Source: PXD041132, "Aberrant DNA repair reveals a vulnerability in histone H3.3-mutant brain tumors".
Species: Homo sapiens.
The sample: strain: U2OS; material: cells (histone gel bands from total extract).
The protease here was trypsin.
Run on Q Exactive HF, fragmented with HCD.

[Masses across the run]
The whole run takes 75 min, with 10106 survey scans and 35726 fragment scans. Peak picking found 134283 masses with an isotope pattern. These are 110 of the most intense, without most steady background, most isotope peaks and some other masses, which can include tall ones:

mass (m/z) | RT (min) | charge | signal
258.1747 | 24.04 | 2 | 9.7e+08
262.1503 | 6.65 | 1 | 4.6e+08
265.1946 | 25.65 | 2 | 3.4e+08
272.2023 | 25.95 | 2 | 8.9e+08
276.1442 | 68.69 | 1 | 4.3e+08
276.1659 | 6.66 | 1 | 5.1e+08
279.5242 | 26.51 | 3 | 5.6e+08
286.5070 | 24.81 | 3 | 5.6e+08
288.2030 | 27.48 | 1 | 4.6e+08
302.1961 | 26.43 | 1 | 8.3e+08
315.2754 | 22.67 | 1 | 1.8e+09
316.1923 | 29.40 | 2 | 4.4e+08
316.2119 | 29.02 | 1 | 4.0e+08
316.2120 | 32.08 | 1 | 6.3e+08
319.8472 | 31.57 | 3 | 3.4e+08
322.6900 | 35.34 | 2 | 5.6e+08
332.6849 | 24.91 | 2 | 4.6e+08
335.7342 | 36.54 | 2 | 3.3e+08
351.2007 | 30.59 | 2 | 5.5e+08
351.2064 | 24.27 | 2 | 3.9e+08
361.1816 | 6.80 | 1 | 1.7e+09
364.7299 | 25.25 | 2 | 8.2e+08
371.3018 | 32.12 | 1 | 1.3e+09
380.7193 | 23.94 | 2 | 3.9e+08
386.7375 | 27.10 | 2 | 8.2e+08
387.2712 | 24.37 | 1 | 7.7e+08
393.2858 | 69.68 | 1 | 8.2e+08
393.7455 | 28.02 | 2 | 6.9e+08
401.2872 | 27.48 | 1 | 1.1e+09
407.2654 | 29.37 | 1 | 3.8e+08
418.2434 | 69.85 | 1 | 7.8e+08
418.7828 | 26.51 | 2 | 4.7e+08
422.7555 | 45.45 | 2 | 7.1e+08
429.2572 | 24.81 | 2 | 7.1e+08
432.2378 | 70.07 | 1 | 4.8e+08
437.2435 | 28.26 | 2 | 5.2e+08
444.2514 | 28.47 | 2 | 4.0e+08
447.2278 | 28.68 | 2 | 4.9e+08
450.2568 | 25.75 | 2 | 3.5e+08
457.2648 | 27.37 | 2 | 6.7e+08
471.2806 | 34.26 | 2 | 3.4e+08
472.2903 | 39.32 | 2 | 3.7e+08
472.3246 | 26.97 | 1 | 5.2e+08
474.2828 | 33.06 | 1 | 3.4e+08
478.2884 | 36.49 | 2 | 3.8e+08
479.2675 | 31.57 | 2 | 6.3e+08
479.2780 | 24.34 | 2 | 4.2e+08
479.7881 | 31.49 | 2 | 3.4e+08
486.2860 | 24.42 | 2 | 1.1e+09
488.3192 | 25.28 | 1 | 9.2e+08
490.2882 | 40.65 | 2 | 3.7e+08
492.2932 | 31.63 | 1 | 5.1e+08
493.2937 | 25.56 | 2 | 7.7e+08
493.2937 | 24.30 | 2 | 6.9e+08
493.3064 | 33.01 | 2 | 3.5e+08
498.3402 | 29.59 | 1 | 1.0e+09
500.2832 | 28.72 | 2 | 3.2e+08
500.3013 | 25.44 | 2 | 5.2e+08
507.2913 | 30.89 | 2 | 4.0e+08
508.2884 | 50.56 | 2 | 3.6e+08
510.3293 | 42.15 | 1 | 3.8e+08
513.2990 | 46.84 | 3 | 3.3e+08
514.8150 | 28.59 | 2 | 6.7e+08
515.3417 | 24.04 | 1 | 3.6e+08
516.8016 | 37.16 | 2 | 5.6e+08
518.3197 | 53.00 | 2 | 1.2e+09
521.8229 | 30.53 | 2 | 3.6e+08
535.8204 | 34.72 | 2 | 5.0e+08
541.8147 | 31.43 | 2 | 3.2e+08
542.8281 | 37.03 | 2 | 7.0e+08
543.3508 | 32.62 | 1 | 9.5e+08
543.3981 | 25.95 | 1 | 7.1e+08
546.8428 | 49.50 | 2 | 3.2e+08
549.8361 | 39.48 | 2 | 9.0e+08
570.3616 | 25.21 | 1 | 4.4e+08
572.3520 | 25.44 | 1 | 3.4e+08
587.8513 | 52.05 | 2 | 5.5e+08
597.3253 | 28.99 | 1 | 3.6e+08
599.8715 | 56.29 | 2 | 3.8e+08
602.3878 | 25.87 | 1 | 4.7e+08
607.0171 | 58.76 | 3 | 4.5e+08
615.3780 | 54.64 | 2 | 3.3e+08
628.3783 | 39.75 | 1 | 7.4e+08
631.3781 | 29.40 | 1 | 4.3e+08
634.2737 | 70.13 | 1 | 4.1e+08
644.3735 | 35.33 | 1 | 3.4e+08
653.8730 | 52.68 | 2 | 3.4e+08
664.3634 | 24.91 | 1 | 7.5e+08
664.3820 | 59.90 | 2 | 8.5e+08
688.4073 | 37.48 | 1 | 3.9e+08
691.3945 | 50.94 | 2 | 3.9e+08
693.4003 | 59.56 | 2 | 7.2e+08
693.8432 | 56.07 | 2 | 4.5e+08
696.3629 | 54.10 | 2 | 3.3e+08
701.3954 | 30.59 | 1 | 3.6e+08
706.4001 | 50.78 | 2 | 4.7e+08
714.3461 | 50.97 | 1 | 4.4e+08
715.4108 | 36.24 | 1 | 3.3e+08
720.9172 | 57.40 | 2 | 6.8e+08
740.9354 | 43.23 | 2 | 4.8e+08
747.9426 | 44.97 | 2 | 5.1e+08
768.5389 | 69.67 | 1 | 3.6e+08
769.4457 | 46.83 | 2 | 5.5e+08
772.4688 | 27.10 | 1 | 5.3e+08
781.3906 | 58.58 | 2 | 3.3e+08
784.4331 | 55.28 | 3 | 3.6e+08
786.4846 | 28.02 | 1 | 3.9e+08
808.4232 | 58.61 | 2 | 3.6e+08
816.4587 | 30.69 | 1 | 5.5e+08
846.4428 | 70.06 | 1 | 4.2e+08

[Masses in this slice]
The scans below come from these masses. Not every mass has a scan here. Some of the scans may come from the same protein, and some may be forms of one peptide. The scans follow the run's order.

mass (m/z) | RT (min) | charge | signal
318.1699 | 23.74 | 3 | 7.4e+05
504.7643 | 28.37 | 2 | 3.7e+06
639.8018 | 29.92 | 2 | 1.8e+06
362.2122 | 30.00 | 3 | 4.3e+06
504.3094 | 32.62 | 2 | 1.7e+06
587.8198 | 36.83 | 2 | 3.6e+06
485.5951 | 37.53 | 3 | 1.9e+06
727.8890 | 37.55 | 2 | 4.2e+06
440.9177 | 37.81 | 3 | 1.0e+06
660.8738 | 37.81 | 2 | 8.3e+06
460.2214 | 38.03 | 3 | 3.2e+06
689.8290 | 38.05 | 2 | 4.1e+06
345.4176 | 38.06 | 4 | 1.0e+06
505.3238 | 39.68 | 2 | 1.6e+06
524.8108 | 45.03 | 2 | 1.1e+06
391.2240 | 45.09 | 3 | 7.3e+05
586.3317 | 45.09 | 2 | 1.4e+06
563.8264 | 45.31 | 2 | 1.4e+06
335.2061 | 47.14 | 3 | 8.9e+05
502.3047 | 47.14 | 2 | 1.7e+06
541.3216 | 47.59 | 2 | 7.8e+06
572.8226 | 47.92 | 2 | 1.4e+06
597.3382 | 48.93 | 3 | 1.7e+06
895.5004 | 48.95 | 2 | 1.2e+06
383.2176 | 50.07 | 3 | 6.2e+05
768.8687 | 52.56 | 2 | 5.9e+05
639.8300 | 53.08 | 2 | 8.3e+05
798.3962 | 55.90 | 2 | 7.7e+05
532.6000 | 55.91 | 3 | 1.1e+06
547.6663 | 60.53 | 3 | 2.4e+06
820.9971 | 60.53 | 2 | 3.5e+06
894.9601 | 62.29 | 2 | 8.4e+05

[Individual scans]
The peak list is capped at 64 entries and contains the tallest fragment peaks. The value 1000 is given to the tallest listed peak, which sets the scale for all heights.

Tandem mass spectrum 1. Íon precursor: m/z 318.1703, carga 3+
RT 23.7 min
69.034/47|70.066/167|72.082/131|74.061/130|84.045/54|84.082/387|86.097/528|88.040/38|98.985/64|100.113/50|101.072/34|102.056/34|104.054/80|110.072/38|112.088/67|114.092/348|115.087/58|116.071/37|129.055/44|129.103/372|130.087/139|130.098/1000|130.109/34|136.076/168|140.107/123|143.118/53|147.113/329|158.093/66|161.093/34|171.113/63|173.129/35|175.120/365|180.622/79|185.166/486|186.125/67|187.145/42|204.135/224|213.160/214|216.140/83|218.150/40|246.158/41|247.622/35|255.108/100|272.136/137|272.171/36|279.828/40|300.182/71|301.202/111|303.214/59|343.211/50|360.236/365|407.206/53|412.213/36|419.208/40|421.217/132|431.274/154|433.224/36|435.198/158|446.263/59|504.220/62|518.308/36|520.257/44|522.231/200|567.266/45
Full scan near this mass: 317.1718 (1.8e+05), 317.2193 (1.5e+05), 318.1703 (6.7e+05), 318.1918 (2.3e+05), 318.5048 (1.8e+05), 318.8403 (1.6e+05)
What each peak is: y1 175.120, y2 303.214, y3 360.236, y3^2 180.622, y4 431.274, y4^2 216.140, y5 518.308, y7^3 279.828, b2 272.136, b3 435.198, b4 522.231, y1-17 158.093, y3-17 343.211, b2-17 255.108, b4-18 504.220, a1 88.040, a3 407.206, imm K-17 84.082, imm R-17 112.088, imm Y 136.076
Possible sequences:
- DRYSAGKR, very strong
Protein: Probable ATP-dependent RNA helicase DDX5 (DDX5, P17844)

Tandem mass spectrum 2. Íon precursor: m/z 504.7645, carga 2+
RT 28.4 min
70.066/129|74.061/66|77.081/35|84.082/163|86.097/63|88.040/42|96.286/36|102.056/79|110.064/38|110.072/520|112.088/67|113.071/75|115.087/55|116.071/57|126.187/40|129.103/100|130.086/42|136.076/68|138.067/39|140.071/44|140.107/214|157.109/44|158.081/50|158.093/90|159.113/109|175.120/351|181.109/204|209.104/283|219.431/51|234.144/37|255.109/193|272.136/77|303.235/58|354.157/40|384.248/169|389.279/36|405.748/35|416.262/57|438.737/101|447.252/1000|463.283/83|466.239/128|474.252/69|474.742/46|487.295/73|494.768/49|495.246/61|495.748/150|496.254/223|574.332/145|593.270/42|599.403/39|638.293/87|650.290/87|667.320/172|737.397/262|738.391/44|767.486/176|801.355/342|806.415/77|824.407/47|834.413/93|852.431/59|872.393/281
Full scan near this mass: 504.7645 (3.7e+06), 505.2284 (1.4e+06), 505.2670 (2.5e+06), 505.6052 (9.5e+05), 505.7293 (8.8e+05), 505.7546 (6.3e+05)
Against scan 1, the neutral mass is about 56.03 Da heavier. Shared peaks include that scan's b2 and y1. Moved by the same mass: scan 1's y3 to 416.262, y4 to 487.295, y5 to 574.332.
What each peak is: y1 175.120, y3 416.262, y4 487.295, y5 574.332, y6 737.397, y7^2 447.252, b2 272.136, b5 593.270, b6 650.290, b7 834.413, y1-18 157.109, y1-17 158.093, y7-17^2 438.737, b2-17 255.109, a1 88.040, a7 806.415, prec-17^2 496.254, imm R-17 112.088, imm Y 136.076
Possible sequences:
- DRYSAGK[+56.0262]R, strong
Protein: Probable ATP-dependent RNA helicase DDX5 (DDX5, P17844)

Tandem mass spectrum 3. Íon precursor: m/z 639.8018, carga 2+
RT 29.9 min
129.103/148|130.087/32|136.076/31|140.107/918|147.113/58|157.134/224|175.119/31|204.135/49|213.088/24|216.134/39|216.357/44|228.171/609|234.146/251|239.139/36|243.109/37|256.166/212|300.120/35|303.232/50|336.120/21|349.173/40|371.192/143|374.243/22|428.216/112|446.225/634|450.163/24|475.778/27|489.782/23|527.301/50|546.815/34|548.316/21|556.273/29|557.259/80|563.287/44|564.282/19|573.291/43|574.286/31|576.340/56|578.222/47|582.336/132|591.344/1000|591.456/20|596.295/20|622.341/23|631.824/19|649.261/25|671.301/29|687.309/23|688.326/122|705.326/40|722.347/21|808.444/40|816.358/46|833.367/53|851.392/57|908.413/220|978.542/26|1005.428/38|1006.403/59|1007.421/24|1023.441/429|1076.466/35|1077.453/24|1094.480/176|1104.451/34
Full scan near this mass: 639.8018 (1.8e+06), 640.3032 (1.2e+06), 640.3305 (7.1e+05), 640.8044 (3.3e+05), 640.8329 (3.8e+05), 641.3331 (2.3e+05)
What each peak is: y1 147.113, y2 234.146, y3 349.173, y4 446.225, y5 574.286, y6 688.326, y7 851.392, y8 908.413, y9 1023.441, y10 1094.480, b2 256.166, b3 371.192, b4 428.216, b6 705.326, y1-18 129.103, y1-17 130.087, y2-18 216.134, y5-18 556.273, y5-17 557.259, y6-17 671.301, y9-18 1005.428, y10-18 1076.466, y10-17 1077.453, b2-17 239.139, b6-18 687.309, b7-17 816.358, a1 157.134, a2 228.171, internal PD 213.088, internal NQ 243.109, internal PDS 300.120, internal DGY 336.120, internal DGYN 450.163, imm Y 136.076
Possible sequences:
- K[+56.0262]ADGYNQPDSK, strong
Protein: Heterogeneous nuclear ribonucleoprotein R (HNRNPR, O43390) (or a close relative)

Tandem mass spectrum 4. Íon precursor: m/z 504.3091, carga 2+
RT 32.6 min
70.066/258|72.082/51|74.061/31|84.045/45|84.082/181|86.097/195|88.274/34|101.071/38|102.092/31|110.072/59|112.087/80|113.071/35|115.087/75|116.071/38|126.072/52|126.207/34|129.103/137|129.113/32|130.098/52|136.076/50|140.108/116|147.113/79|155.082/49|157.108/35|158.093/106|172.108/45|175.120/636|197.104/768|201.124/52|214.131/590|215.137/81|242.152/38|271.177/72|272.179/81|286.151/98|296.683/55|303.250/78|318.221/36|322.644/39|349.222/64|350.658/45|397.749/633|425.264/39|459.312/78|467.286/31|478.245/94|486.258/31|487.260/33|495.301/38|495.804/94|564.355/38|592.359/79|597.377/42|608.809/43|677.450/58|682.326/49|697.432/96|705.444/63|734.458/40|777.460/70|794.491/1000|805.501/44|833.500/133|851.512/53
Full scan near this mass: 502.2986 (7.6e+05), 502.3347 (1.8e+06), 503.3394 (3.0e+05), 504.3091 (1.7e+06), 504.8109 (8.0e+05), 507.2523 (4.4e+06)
What each peak is: y1 175.120, y5 697.432, y5^2 349.222, y6 794.491, y6^2 397.749, b2 214.131, b5 592.359, b5^2 296.683, b6 705.444, b7 833.500, y1-18 157.108, y1-17 158.093, y2-17 286.151, y6-17 777.460, y7-17^2 467.286, b2-17 197.104, a6 677.450, prec-18^2 495.301, internal LQ 242.152, imm P 70.066, imm Q-17 84.045, imm L/I 86.097, imm Q 101.071, imm R-17 112.087, imm R 129.113
Possible sequences:
- GRPPK[+56.0262]LQR, strong
Protein: N-acylneuraminate cytidylyltransferase (CMAS, Q8NFW8)

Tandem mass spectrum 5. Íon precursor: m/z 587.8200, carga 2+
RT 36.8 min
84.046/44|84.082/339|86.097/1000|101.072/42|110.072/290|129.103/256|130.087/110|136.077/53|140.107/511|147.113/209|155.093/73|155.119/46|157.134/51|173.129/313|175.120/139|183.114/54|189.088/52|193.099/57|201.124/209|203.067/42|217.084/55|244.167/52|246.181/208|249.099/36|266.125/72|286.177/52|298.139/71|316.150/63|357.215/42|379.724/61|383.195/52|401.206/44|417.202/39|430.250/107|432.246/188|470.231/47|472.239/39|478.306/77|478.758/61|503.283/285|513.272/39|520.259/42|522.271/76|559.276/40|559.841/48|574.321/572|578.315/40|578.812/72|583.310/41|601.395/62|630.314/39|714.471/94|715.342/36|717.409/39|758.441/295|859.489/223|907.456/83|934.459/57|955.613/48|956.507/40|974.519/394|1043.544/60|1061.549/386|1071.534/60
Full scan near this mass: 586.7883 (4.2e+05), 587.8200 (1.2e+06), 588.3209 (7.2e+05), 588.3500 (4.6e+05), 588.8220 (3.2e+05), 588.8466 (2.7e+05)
What each peak is: y1 147.113, y2 246.181, y4 432.246, y5 503.283, y6 574.321, y7 758.441, y7^2 379.724, y8 859.489, y8^2 430.250, y9 974.519, y10 1061.549, b2 201.124, b3 316.150, b4 417.202, y1-18 129.103, y1-17 130.087, y3-18 357.215, y9-18 956.507, y9-18^2 478.758, y10-18 1043.544, y10-18^2 522.271, b2-18 183.114, b3-18 298.139, b5-18 583.310, a2 173.129, prec-18^2 578.812, internal DT-28 189.088, internal SD 203.067, internal DT 217.084, internal TK[+56.0262] 286.177, internal DTK[+56.0262]-18 383.195, internal DTK[+56.0262] 401.206, internal DTK[+56.0262]A 472.239, imm E-18 84.046, imm K-17 84.082, imm L/I 86.097
Possible sequences:
- LSDTK[+56.0262]AAGEVK, strong
Protein: Protein pelota homolog (PELO, Q9BRX2)

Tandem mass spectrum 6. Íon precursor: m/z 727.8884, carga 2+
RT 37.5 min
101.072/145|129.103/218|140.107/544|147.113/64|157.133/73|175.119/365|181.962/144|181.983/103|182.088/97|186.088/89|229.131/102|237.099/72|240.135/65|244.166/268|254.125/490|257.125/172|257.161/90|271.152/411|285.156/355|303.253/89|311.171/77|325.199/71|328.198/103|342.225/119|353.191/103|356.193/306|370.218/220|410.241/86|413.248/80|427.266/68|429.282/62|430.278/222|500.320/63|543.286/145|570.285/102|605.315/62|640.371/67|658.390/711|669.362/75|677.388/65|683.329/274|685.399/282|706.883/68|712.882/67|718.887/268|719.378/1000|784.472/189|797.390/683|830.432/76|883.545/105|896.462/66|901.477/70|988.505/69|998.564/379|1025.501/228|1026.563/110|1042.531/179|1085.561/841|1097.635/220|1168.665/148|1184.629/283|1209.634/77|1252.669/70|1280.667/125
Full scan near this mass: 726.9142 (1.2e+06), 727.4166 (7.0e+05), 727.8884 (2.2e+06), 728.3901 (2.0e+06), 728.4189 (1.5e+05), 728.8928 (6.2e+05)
What each peak is: y1 175.119, y3 430.278, y5 658.390, y7 830.432, y8 901.477, y9 988.505, y10 1085.561, y10^2 543.286, y11 1184.629, b2 271.152, b3 370.218, b8 797.390, b9 896.462, b10 1025.501, b11 1209.634, b11^2 605.315, b12 1280.667, y2-17 229.131, y3-17 413.248, y5-18 640.371, b2-17 254.125, b3-17 353.191, a3 342.225, a12 1252.669, prec-18^2 718.887, prec-17^2 719.378
Possible sequences:
- NRVPSAGDVEK[+56.0262]AR, strong
Protein: Mitochondrial import receptor subunit TOM34 (TOMM34, Q15785)

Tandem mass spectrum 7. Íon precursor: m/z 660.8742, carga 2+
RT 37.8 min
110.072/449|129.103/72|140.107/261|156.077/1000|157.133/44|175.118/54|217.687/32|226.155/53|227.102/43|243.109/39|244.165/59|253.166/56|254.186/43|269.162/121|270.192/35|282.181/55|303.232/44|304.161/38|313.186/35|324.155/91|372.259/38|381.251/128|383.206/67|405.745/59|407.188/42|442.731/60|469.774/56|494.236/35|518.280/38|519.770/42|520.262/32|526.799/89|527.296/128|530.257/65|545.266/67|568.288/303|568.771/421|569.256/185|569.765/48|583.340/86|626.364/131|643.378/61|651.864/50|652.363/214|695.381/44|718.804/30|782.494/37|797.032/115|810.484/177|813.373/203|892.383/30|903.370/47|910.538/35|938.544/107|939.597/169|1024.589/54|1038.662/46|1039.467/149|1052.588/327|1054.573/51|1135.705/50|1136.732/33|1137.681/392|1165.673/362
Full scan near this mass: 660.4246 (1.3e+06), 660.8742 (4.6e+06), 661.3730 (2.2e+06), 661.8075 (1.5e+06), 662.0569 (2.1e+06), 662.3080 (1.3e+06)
What each peak is: y1 156.077, y2 269.162, y3 383.206, y5 695.381, b2 270.192, b4 527.296, b5 626.364, b6 810.484, b6^2 405.745, b7 938.544, b7^2 469.774, b8 1052.588, b8^2 526.799, b9 1165.673, b9^2 583.340, y4-17 494.236, b2-17 253.166, b8-17^2 518.280, a6 782.494, a8 1024.589, a9 1137.681, prec-18^2 651.864, prec-17^2 652.363, internal QN 243.109, internal K[+56.0262]Q 313.186, imm H 110.072
Possible sequences:
- LRQEVK[+56.0262]QNLH, strong
Protein: Mitochondrial import receptor subunit TOM34 (TOMM34, Q15785)

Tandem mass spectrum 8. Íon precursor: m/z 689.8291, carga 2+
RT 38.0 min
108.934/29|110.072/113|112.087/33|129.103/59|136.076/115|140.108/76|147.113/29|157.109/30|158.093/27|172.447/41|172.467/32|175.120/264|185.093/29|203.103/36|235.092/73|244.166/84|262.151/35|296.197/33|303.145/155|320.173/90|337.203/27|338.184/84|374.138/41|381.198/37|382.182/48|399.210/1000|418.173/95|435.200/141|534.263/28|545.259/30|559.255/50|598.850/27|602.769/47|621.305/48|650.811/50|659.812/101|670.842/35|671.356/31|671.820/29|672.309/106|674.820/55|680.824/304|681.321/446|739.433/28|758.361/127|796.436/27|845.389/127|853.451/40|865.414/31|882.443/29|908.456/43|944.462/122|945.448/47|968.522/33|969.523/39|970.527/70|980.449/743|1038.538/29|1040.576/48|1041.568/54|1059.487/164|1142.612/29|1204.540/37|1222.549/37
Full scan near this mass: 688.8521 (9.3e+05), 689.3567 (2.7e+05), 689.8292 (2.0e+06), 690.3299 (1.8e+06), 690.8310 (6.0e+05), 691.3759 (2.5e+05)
What each peak is: y1 175.120, y2 262.151, y3 399.210, y6 758.361, y7 845.389, y8 944.462, y9 1059.487, b2 320.173, b3 435.200, b4 534.263, b5 621.305, b7 865.414, b8 980.449, b9^2 559.255, b10 1204.540, b10^2 602.769, y1-18 157.109, y1-17 158.093, y3-18 381.198, y3-17 382.182, b2-17 303.145, b3-17 418.173, prec-18^2 680.824, prec-17^2 681.321, internal SP 185.093, imm H 110.072, imm R-17 112.087, imm Y 136.076
Possible sequences:
- YRDVSPFDHSR, very strong
Protein: Tyrosine-protein phosphatase non-receptor type 1 (PTPN1, P18031)

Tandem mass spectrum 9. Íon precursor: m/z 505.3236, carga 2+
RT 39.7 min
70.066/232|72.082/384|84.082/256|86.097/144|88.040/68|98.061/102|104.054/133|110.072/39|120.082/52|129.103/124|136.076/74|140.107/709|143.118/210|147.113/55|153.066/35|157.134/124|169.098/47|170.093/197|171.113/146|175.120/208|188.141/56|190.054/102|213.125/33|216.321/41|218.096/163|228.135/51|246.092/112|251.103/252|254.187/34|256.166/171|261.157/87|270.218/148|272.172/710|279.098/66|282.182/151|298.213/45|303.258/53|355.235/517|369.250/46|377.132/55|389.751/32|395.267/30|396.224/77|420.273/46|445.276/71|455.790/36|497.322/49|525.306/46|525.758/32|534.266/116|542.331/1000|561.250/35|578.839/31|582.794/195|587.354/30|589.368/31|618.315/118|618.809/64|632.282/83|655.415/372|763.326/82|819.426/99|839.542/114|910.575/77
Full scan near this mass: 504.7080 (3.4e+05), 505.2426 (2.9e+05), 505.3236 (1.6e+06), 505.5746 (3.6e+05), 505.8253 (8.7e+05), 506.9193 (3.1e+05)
What each peak is: y1 147.113, y2 261.157, y3 445.276, y4 542.331, y5 655.415, y6 839.542, y6^2 420.273, y7 910.575, y7^2 455.790, b2 171.113, b3 355.235, y1-18 129.103, y4-17 525.306, a2 143.118, internal AK[+56.0262]L 369.250, internal K[+56.0262]LP 395.267, internal PK[+56.0262]N 396.224, imm P 70.066, imm V 72.082, imm K-17 84.082, imm L/I 86.097
Possible sequences:
- VAK[+56.0262]LPK[+56.0262]NK, strong
Protein: Tyrosine-protein phosphatase non-receptor type 1 (PTPN1, P18031)

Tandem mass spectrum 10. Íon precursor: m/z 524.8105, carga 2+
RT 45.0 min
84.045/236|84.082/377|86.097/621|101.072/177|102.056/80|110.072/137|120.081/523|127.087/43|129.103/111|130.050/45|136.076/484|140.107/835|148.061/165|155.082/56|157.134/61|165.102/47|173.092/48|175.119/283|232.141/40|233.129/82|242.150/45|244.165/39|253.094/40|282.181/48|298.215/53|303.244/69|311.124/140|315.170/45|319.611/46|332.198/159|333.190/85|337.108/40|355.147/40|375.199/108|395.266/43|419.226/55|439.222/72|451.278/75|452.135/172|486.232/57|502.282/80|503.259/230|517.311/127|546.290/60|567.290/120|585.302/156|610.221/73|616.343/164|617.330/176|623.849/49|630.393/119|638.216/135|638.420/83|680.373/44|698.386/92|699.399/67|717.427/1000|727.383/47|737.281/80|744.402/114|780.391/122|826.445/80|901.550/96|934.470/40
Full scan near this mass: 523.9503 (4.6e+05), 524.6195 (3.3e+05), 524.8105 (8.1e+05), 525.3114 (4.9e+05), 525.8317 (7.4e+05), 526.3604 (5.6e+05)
What each peak is: y1 175.119, y2 232.141, y3 333.190, y4 517.311, y5 630.393, y6 717.427, y7 901.550, y7^2 451.278, b2 332.198, b3 419.226, b2-17 315.170, imm L/I 86.097, imm F 120.081
Possible sequences:
- FK[+56.0262]SIK[+56.0262]TGR, strong
Protein: Phosphatidylinositol transfer protein alpha isoform (PITPNA, Q00169)

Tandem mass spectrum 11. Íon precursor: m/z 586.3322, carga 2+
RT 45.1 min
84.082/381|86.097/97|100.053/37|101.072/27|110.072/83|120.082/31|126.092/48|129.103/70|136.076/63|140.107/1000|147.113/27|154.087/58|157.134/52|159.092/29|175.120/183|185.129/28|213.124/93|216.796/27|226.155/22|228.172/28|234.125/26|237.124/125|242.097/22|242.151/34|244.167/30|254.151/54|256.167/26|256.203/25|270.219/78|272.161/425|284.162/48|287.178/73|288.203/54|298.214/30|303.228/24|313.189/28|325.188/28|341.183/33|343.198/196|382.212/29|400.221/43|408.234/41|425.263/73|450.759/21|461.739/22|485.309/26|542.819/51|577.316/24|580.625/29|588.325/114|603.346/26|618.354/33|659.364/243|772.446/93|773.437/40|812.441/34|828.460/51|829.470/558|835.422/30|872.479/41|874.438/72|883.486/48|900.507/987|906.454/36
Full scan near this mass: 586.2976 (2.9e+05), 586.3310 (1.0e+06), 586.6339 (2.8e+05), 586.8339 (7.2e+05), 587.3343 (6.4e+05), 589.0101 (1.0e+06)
What each peak is: y1 175.120, y2 288.203, y3 425.263, y4 588.325, y5 659.364, y6 772.446, y7 829.470, y8 900.507, y8^2 450.759, y9^2 542.819, b2 272.161, b3 343.198, b4 400.221, y3-17 408.234, y7-17 812.441, y8-17 883.486, b2-18 254.151, b3-18 325.188, b4-18 382.212, b6-17^2 284.162, a2 244.167, internal LA-28 157.134, internal LA 185.129, internal K[+56.0262]A-28 228.172, internal AGL 242.151, internal K[+56.0262]A 256.167, internal K[+56.0262]AG 313.189, imm L/I 86.097, imm H 110.072, imm Y 136.076
Possible sequences:
- SK[+56.0262]AGLAYHLR, strong
Protein: Zinc finger protein 512 (ZNF512, Q96ME7)

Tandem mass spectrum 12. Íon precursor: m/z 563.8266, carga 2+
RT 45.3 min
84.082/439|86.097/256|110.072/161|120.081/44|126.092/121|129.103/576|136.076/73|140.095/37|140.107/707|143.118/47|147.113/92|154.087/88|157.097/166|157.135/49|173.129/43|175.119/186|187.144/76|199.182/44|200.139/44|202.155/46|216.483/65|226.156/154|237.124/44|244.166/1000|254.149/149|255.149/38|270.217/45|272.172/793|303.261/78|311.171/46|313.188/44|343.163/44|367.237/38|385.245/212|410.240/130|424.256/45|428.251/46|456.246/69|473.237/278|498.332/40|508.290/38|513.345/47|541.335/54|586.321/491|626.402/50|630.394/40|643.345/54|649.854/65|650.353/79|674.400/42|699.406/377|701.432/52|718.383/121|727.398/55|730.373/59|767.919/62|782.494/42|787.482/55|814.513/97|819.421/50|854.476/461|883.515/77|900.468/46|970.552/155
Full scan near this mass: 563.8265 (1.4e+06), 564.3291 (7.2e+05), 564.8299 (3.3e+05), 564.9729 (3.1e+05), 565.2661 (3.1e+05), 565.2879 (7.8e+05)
What each peak is: y1 147.113, y2 244.166, y5 473.237, y5^2 237.124, y6 586.321, y7 699.406, y9 970.552, b2 157.097, b4 428.251, b5 541.335, y2-18 226.156, b4-18 410.240, a2 129.103, internal IGGD 343.163, internal SK[+56.0262]I-18 367.237, internal SK[+56.0262]I 385.245, internal SK[+56.0262]II 498.332, imm K-17 84.082, imm L/I 86.097
Possible sequences:
- GVSK[+56.0262]IIGGDPK, strong
Protein: WD repeat-containing protein 1 (WDR1, O75083)

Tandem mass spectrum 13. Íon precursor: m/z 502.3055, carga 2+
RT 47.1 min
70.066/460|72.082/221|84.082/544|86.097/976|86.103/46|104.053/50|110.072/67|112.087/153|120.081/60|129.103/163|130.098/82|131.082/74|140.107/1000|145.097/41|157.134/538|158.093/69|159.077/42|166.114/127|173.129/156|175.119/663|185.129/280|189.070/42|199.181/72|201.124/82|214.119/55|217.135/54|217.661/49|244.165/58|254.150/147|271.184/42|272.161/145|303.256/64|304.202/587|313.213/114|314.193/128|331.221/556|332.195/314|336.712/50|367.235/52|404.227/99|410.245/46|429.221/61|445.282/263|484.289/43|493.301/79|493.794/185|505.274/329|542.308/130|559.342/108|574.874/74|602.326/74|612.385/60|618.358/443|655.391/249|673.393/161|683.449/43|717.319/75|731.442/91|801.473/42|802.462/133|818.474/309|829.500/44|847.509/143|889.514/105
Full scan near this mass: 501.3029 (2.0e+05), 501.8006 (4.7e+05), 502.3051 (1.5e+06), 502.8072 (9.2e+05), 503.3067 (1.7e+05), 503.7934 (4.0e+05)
What each peak is: y1 175.119, y2 331.221, y5^2 336.712, y6^2 410.245, b2 332.195, b3 445.282, b5 673.393, b6 829.500, y1-17 158.093, y2-17 314.193, y3-17 429.221, y4-17 542.308, y6-18 801.473, y6-17 802.462, a1 157.134, a2 304.202, prec-18^2 493.301, prec-17^2 493.794, imm L/I 86.097, imm R-17 112.087, imm F 120.081
Possible sequences:
- K[+56.0262]FLLDRR, strong
Protein: Eukaryotic translation initiation factor 4E-binding protein 2 (EIF4EBP2, Q13542)

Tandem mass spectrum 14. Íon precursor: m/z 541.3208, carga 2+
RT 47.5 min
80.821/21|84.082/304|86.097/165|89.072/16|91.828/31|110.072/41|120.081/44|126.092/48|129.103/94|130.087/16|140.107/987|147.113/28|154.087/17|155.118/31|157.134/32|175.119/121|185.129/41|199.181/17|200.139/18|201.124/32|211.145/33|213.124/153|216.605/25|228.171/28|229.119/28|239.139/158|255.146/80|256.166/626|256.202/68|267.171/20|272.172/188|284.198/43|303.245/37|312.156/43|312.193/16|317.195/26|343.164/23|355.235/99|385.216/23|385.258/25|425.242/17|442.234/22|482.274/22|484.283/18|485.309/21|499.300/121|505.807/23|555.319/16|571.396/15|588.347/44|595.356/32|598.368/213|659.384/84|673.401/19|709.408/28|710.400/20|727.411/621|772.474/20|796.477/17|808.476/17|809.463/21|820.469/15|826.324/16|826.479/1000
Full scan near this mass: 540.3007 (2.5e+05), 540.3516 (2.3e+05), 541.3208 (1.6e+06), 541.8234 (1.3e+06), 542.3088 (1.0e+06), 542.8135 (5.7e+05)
What each peak is: y1 175.119, y2 272.172, y3 385.258, y4 499.300, y5 598.368, y6 727.411, y7 826.479, y8^2 505.807, b2 256.166, b3 355.235, y2-17 255.146, y4-17 482.274, y6-18 709.408, y7-18 808.476, b2-17 239.139, a2 228.171, internal VE-28 201.124, internal IP 211.145, internal VE 229.119, internal K[+56.0262]V-28 256.202, internal K[+56.0262]V 284.198, internal EVN 343.164, internal VEVN 442.234, imm L/I 86.097
Possible sequences:
- AK[+56.0262]VEVNIPR, strong
Protein: Protein pelota homolog (PELO, Q9BRX2)

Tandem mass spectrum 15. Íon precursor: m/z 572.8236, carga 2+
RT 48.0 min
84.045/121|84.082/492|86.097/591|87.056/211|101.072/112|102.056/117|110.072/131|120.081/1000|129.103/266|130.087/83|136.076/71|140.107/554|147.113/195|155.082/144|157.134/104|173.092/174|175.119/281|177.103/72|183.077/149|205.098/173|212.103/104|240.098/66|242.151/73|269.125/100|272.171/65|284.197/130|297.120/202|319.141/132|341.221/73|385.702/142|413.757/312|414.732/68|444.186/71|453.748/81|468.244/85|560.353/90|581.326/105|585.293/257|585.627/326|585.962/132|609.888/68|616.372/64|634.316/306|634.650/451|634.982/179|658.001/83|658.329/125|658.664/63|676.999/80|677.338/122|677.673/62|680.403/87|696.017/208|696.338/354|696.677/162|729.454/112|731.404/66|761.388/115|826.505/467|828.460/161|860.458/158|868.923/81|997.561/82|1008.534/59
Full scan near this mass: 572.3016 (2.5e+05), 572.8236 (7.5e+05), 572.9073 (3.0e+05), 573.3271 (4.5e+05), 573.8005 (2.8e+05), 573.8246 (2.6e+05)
What each peak is: y1 147.113, y6 729.454, y7 826.505, y7^2 413.757, y9 997.561, b2 205.098, b3 319.141, y1-18 129.103, y1-17 130.087, a2 177.103, internal GNP 269.125, internal PGEK[+56.0262] 468.244, internal PGEK[+56.0262]LV 680.403, imm E-18 84.045, imm K-17 84.082, imm L/I 86.097, imm N 87.056, imm E 102.056, imm F 120.081
Possible sequences:
- FGNPGEK[+56.0262]LVK, strong
Protein: Probable ATP-dependent RNA helicase DDX5 (DDX5, P17844)

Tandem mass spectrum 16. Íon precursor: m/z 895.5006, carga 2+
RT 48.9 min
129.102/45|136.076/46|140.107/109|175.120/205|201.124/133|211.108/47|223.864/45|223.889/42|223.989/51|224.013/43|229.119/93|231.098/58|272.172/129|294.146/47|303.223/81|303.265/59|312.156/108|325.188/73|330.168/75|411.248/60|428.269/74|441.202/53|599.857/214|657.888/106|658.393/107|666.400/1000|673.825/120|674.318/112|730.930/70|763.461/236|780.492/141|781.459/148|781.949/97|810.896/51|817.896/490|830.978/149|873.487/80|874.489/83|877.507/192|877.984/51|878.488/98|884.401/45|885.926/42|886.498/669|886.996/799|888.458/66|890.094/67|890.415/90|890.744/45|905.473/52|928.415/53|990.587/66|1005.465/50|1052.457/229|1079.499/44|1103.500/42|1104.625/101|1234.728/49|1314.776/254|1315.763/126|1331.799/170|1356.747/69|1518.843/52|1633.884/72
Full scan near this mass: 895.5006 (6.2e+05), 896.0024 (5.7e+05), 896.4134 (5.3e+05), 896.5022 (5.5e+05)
What each peak is: y1 175.120, y2 272.172, y3 428.269, y6 780.492, y10 1234.728, y11 1331.799, y11^2 666.400, y12^2 730.930, y13^2 781.459, y14^2 830.978, b2 229.119, b3 330.168, b13 1518.843, y3-17 411.248, y6-17 763.461, y7-17 877.507, y8-17 990.587, y9-17 1104.625, y11-17 1314.776, y11-17^2 657.888, b2-18 211.108, b3-18 312.156, b4-18 441.202, a2 201.124, prec-18^2 886.498, prec-17^2 886.996, internal TE 231.098, internal PLN 325.188, y11-17^2 M+1 658.393
Possible sequences:
- EVTEPLNLNPAK[+56.0262]RPR, strong
Protein: N-acylneuraminate cytidylyltransferase (CMAS, Q8NFW8)

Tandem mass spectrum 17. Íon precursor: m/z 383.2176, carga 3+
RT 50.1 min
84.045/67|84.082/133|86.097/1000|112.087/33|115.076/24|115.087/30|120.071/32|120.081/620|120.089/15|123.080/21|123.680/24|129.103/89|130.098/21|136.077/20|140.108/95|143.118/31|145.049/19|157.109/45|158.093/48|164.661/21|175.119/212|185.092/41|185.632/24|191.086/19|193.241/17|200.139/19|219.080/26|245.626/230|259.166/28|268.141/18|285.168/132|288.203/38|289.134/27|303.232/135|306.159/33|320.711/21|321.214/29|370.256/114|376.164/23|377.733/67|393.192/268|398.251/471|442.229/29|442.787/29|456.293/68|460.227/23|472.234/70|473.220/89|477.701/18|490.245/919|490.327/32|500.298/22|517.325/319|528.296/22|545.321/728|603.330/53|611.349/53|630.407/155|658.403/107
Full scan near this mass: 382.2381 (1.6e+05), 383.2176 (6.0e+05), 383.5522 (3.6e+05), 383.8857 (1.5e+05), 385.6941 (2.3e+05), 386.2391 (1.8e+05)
What each peak is: y1 175.119, y2 306.159, y3 393.192, y4 490.245, y4^2 245.626, y5 603.330, b2 285.168, b3 398.251, b4 545.321, b5 658.403, y1-18 157.109, y1-17 158.093, y2-17 289.134, y3-17 376.164, y4-18 472.234, y4-17 473.220, b2-17 268.141, b4-17 528.296, a3 370.256, a4 517.325, a5 630.407, internal PS 185.092, internal SM-28 191.086, internal SM 219.080, imm Q-17 84.045, imm L/I 86.097, imm R-17 112.087, imm F 120.081
Possible sequences:
- RQLFLPSMR, very strong
Protein: Guanine nucleotide exchange factor MSS4 (RABIF, P47224)

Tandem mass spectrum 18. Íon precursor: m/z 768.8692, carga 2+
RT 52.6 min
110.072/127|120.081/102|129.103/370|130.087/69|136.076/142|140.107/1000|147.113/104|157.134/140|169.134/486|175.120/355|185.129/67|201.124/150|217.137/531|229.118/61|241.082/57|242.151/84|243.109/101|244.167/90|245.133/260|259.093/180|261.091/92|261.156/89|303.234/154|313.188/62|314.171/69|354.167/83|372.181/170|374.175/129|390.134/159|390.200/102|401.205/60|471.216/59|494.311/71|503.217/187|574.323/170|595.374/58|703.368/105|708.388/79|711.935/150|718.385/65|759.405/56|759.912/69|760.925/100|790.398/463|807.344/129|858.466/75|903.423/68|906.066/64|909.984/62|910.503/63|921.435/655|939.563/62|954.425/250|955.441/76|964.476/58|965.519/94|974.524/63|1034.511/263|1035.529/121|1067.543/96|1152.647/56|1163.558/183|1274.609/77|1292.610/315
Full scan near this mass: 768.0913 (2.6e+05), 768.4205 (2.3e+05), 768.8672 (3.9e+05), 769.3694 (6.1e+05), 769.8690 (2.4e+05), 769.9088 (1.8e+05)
What each peak is: y1 147.113, y2 261.156, y3 390.200, y4 574.323, y5 703.368, y6 790.398, y7 921.435, y8 1034.511, y9 1163.558, y10 1292.610, b2 245.133, b3 374.175, b4 503.217, y1-18 129.103, y1-17 130.087, y3-18 372.181, y7-18 903.423, y10-18 1274.609, a2 217.137, internal MEE 390.134, internal SEK[+56.0262] 401.205
Possible sequences:
- LMEEIMSEK[+56.0262]ENK, strong
Protein: Probable ATP-dependent RNA helicase DDX5 (DDX5, P17844)

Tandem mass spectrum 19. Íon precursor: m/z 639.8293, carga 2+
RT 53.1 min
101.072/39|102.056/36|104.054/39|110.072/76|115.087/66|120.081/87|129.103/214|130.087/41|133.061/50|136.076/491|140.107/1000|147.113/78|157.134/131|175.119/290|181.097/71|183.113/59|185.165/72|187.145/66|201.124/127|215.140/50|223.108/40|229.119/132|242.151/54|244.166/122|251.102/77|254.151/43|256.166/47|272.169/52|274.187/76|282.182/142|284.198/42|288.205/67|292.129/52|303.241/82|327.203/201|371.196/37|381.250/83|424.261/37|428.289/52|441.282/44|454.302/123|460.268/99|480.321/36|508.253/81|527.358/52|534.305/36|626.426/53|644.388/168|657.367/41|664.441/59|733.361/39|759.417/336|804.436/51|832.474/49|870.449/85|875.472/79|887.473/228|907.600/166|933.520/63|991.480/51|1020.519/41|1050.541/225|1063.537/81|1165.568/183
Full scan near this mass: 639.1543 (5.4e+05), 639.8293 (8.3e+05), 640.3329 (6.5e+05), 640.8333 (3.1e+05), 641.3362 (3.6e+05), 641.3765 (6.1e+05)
What each peak is: y1 175.119, y2 274.187, y3 460.268, y4 644.388, y5 759.417, y6 887.473, y7 1050.541, y8 1165.568, b2 229.119, y6-17 870.449, a2 201.124, imm Q 101.072, imm Y 136.076
Possible sequences:
- LDYQDK[+56.0262]WVR, strong
Protein: Lysosomal alpha-mannosidase (MAN2B1, O00754)

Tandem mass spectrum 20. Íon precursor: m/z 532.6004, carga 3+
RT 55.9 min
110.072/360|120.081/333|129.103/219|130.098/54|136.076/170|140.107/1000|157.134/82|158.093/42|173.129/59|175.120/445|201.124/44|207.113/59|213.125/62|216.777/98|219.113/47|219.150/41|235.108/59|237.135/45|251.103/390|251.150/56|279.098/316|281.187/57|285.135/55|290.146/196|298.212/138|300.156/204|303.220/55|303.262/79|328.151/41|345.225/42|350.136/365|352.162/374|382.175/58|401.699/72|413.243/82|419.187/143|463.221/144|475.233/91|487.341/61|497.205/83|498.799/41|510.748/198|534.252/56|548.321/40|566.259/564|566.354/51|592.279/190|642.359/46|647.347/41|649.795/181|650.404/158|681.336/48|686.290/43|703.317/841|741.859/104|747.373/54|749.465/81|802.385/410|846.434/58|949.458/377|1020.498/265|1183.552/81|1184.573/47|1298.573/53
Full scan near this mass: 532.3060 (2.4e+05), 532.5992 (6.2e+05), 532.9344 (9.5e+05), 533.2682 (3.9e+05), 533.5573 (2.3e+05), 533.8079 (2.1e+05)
What each peak is: y1 175.120, y2 290.146, y3 419.187, y4 566.259, y5 703.317, y5^2 352.162, y6 802.385, y6^2 401.699, y7 949.458, y7^2 475.233, y8 1020.498, y8^2 510.748, y9 1183.552, y9^2 592.279, y10 1298.573, y10^2 649.795, y11^2 741.859, b2 298.212, b3 413.243, b5 647.347, y1-17 158.093, y5-17 686.290, b2-17 281.187, internal YA-28 207.113, internal AF 219.113, internal YA 235.108, internal VH 237.135, internal DY-28 251.103, internal DY 279.098, internal HF 285.135, internal K[+56.0262]D 300.156, internal DYA 350.136, internal YAF 382.175, internal K[+56.0262]DY 463.221, internal DYAF 497.205, imm H 110.072, imm F 120.081, imm Y 136.076
Possible sequences:
- LK[+56.0262]DYAFVHFEDR, strong
Protein: Heterogeneous nuclear ribonucleoprotein R (HNRNPR, O43390)

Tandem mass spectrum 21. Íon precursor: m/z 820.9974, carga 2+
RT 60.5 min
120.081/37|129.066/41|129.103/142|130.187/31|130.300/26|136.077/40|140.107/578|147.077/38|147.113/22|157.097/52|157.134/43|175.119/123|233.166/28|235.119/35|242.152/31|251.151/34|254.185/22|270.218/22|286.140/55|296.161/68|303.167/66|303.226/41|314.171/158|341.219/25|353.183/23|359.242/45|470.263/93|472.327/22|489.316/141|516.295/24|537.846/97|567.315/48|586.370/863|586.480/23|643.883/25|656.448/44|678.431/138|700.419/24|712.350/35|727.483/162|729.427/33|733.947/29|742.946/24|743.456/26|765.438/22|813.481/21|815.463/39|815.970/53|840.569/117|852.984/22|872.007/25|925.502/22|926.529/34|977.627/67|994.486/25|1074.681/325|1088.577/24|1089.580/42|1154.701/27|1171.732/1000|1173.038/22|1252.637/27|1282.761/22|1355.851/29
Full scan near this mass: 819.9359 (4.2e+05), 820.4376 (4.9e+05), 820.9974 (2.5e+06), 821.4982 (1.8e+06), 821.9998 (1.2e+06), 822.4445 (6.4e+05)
What each peak is: y1 175.119, y3 359.242, y4 472.327, y6 656.448, y7 727.483, y8 840.569, y9 977.627, y9^2 489.316, y10 1074.681, y10^2 537.846, y11 1171.732, y11^2 586.370, y12 1355.851, y12^2 678.431, y13^2 742.946, b2 157.097, b3 286.140, b4 470.263, b5 567.315, b12 1282.761, b14^2 733.947, y11-17 1154.701, a2 129.103, internal PH 235.119, internal HL 251.151, internal EK[+56.0262]-18 296.161, internal EK[+56.0262] 314.171, internal K[+56.0262]PPH 516.295
Possible sequences:
- GVEK[+56.0262]PPHLAALILAR, strong
Protein: N-acylneuraminate cytidylyltransferase (CMAS, Q8NFW8)

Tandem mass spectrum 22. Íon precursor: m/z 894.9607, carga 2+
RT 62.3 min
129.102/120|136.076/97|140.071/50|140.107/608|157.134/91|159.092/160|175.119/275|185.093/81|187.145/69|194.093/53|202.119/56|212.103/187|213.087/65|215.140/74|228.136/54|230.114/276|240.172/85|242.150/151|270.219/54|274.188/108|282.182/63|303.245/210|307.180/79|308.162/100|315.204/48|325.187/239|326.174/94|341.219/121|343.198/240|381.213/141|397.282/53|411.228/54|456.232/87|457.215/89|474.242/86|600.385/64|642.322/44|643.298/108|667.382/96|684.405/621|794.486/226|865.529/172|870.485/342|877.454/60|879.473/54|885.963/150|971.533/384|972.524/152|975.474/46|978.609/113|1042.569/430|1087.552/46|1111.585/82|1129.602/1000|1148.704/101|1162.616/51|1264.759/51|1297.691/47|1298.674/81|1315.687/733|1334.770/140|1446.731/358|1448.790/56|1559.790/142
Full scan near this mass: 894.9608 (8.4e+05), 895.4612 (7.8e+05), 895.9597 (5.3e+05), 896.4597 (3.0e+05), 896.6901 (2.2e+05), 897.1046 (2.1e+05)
What each peak is: y1 175.119, y2 274.188, y5 684.405, y6 870.485, y7 971.533, y8 1042.569, y9 1129.602, y10 1315.687, y11 1446.731, b2 230.114, b3 343.198, b4 474.242, y5-17 667.382, y9-18 1111.585, b2-18 212.103, b2-17 213.087, b3-18 325.187, b3-17 326.174, b4-18 456.232, b4-17 457.215, b5-17 643.298, a2 202.119, a3 315.204, prec-18^2 885.963, internal TL-28 187.145, internal TL 215.140, internal PK[+56.0262] 282.182, internal PK[+56.0262]E 411.228, imm W 159.092
Possible sequences:
- QTLMWSATWPK[+56.0262]EVR, strong
Protein: Probable ATP-dependent RNA helicase DDX5 (DDX5, P17844) (or a close relative)

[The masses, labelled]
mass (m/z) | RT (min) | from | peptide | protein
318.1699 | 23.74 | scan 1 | DRYSAGKR | DDX5
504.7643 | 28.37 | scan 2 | DRYSAGK[+56.0262]R | DDX5
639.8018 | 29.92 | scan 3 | K[+56.0262]ADGYNQPDSK | HNRNPR (or a close relative)
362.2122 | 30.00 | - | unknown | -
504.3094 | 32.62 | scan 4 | GRPPK[+56.0262]LQR | CMAS
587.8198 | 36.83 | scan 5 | LSDTK[+56.0262]AAGEVK | PELO
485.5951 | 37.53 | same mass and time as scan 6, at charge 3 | NRVPSAGDVEK[+56.0262]AR | TOMM34
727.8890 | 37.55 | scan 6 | NRVPSAGDVEK[+56.0262]AR | TOMM34
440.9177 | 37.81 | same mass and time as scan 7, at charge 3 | LRQEVK[+56.0262]QNLH | TOMM34
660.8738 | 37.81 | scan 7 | LRQEVK[+56.0262]QNLH | TOMM34
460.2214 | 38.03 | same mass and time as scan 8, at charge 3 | YRDVSPFDHSR | PTPN1
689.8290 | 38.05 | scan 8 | YRDVSPFDHSR | PTPN1
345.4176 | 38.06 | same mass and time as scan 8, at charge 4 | YRDVSPFDHSR | PTPN1
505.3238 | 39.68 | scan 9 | VAK[+56.0262]LPK[+56.0262]NK | PTPN1
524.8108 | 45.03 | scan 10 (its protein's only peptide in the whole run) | FK[+56.0262]SIK[+56.0262]TGR | PITPNA (rests on one peptide)
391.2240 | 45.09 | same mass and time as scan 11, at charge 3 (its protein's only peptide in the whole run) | SK[+56.0262]AGLAYHLR | ZNF512 (rests on one peptide)
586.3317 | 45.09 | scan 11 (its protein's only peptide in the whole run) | SK[+56.0262]AGLAYHLR | ZNF512 (rests on one peptide)
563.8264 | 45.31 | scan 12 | GVSK[+56.0262]IIGGDPK | WDR1
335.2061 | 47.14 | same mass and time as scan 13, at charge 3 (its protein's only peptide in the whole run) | K[+56.0262]FLLDRR | EIF4EBP2 (rests on one peptide)
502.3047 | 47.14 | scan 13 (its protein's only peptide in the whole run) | K[+56.0262]FLLDRR | EIF4EBP2 (rests on one peptide)
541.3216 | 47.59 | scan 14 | AK[+56.0262]VEVNIPR | PELO
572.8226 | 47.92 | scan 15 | FGNPGEK[+56.0262]LVK | DDX5
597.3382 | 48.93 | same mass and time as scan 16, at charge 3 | EVTEPLNLNPAK[+56.0262]RPR | CMAS
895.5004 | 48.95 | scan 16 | EVTEPLNLNPAK[+56.0262]RPR | CMAS
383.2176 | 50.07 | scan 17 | RQLFLPSMR | RABIF
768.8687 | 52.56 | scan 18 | LMEEIMSEK[+56.0262]ENK | DDX5
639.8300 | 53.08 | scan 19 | LDYQDK[+56.0262]WVR | MAN2B1
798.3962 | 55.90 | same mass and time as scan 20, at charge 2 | LK[+56.0262]DYAFVHFEDR | HNRNPR
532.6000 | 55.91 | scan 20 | LK[+56.0262]DYAFVHFEDR | HNRNPR
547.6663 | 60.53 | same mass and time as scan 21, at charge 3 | GVEK[+56.0262]PPHLAALILAR | CMAS
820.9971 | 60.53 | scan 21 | GVEK[+56.0262]PPHLAALILAR | CMAS
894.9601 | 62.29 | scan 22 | QTLMWSATWPK[+56.0262]EVR | DDX5 (or a close relative)

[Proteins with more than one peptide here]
- Scans 1, 2, 15, 18 and 22: 4 peptides of Probable ATP-dependent RNA helicase DDX5 (DDX5, P17844). These scans cover residues 34-43, 274-287, 332-343 and 495-502 of its 614 residues. 1 of the peptides could also come from a close relative.
- Scans 3 and 20: 2 peptides of Heterogeneous nuclear ribonucleoprotein R (HNRNPR, O43390). These scans cover residues 373-384 and 574-584 of its 633 residues. 1 of the peptides could also come from a close relative.
- Scans 4, 16 and 21: 3 peptides of N-acylneuraminate cytidylyltransferase (CMAS, Q8NFW8). These scans cover residues 22-29, 38-52 and 189-203 of its 434 residues.
- Scans 5 and 14: 2 peptides of Protein pelota homolog (PELO, Q9BRX2). These scans cover residues 161-169 and 266-276 of its 385 residues.
- Scans 6 and 7: 2 peptides of Mitochondrial import receptor subunit TOM34 (TOMM34, Q15785). These scans cover residues 182-194 and 300-309 of its 309 residues.
- Scans 8 and 9: 2 peptides of Tyrosine-protein phosphatase non-receptor type 1 (PTPN1, P18031). These scans cover residues 34-41 and 46-56 of its 435 residues.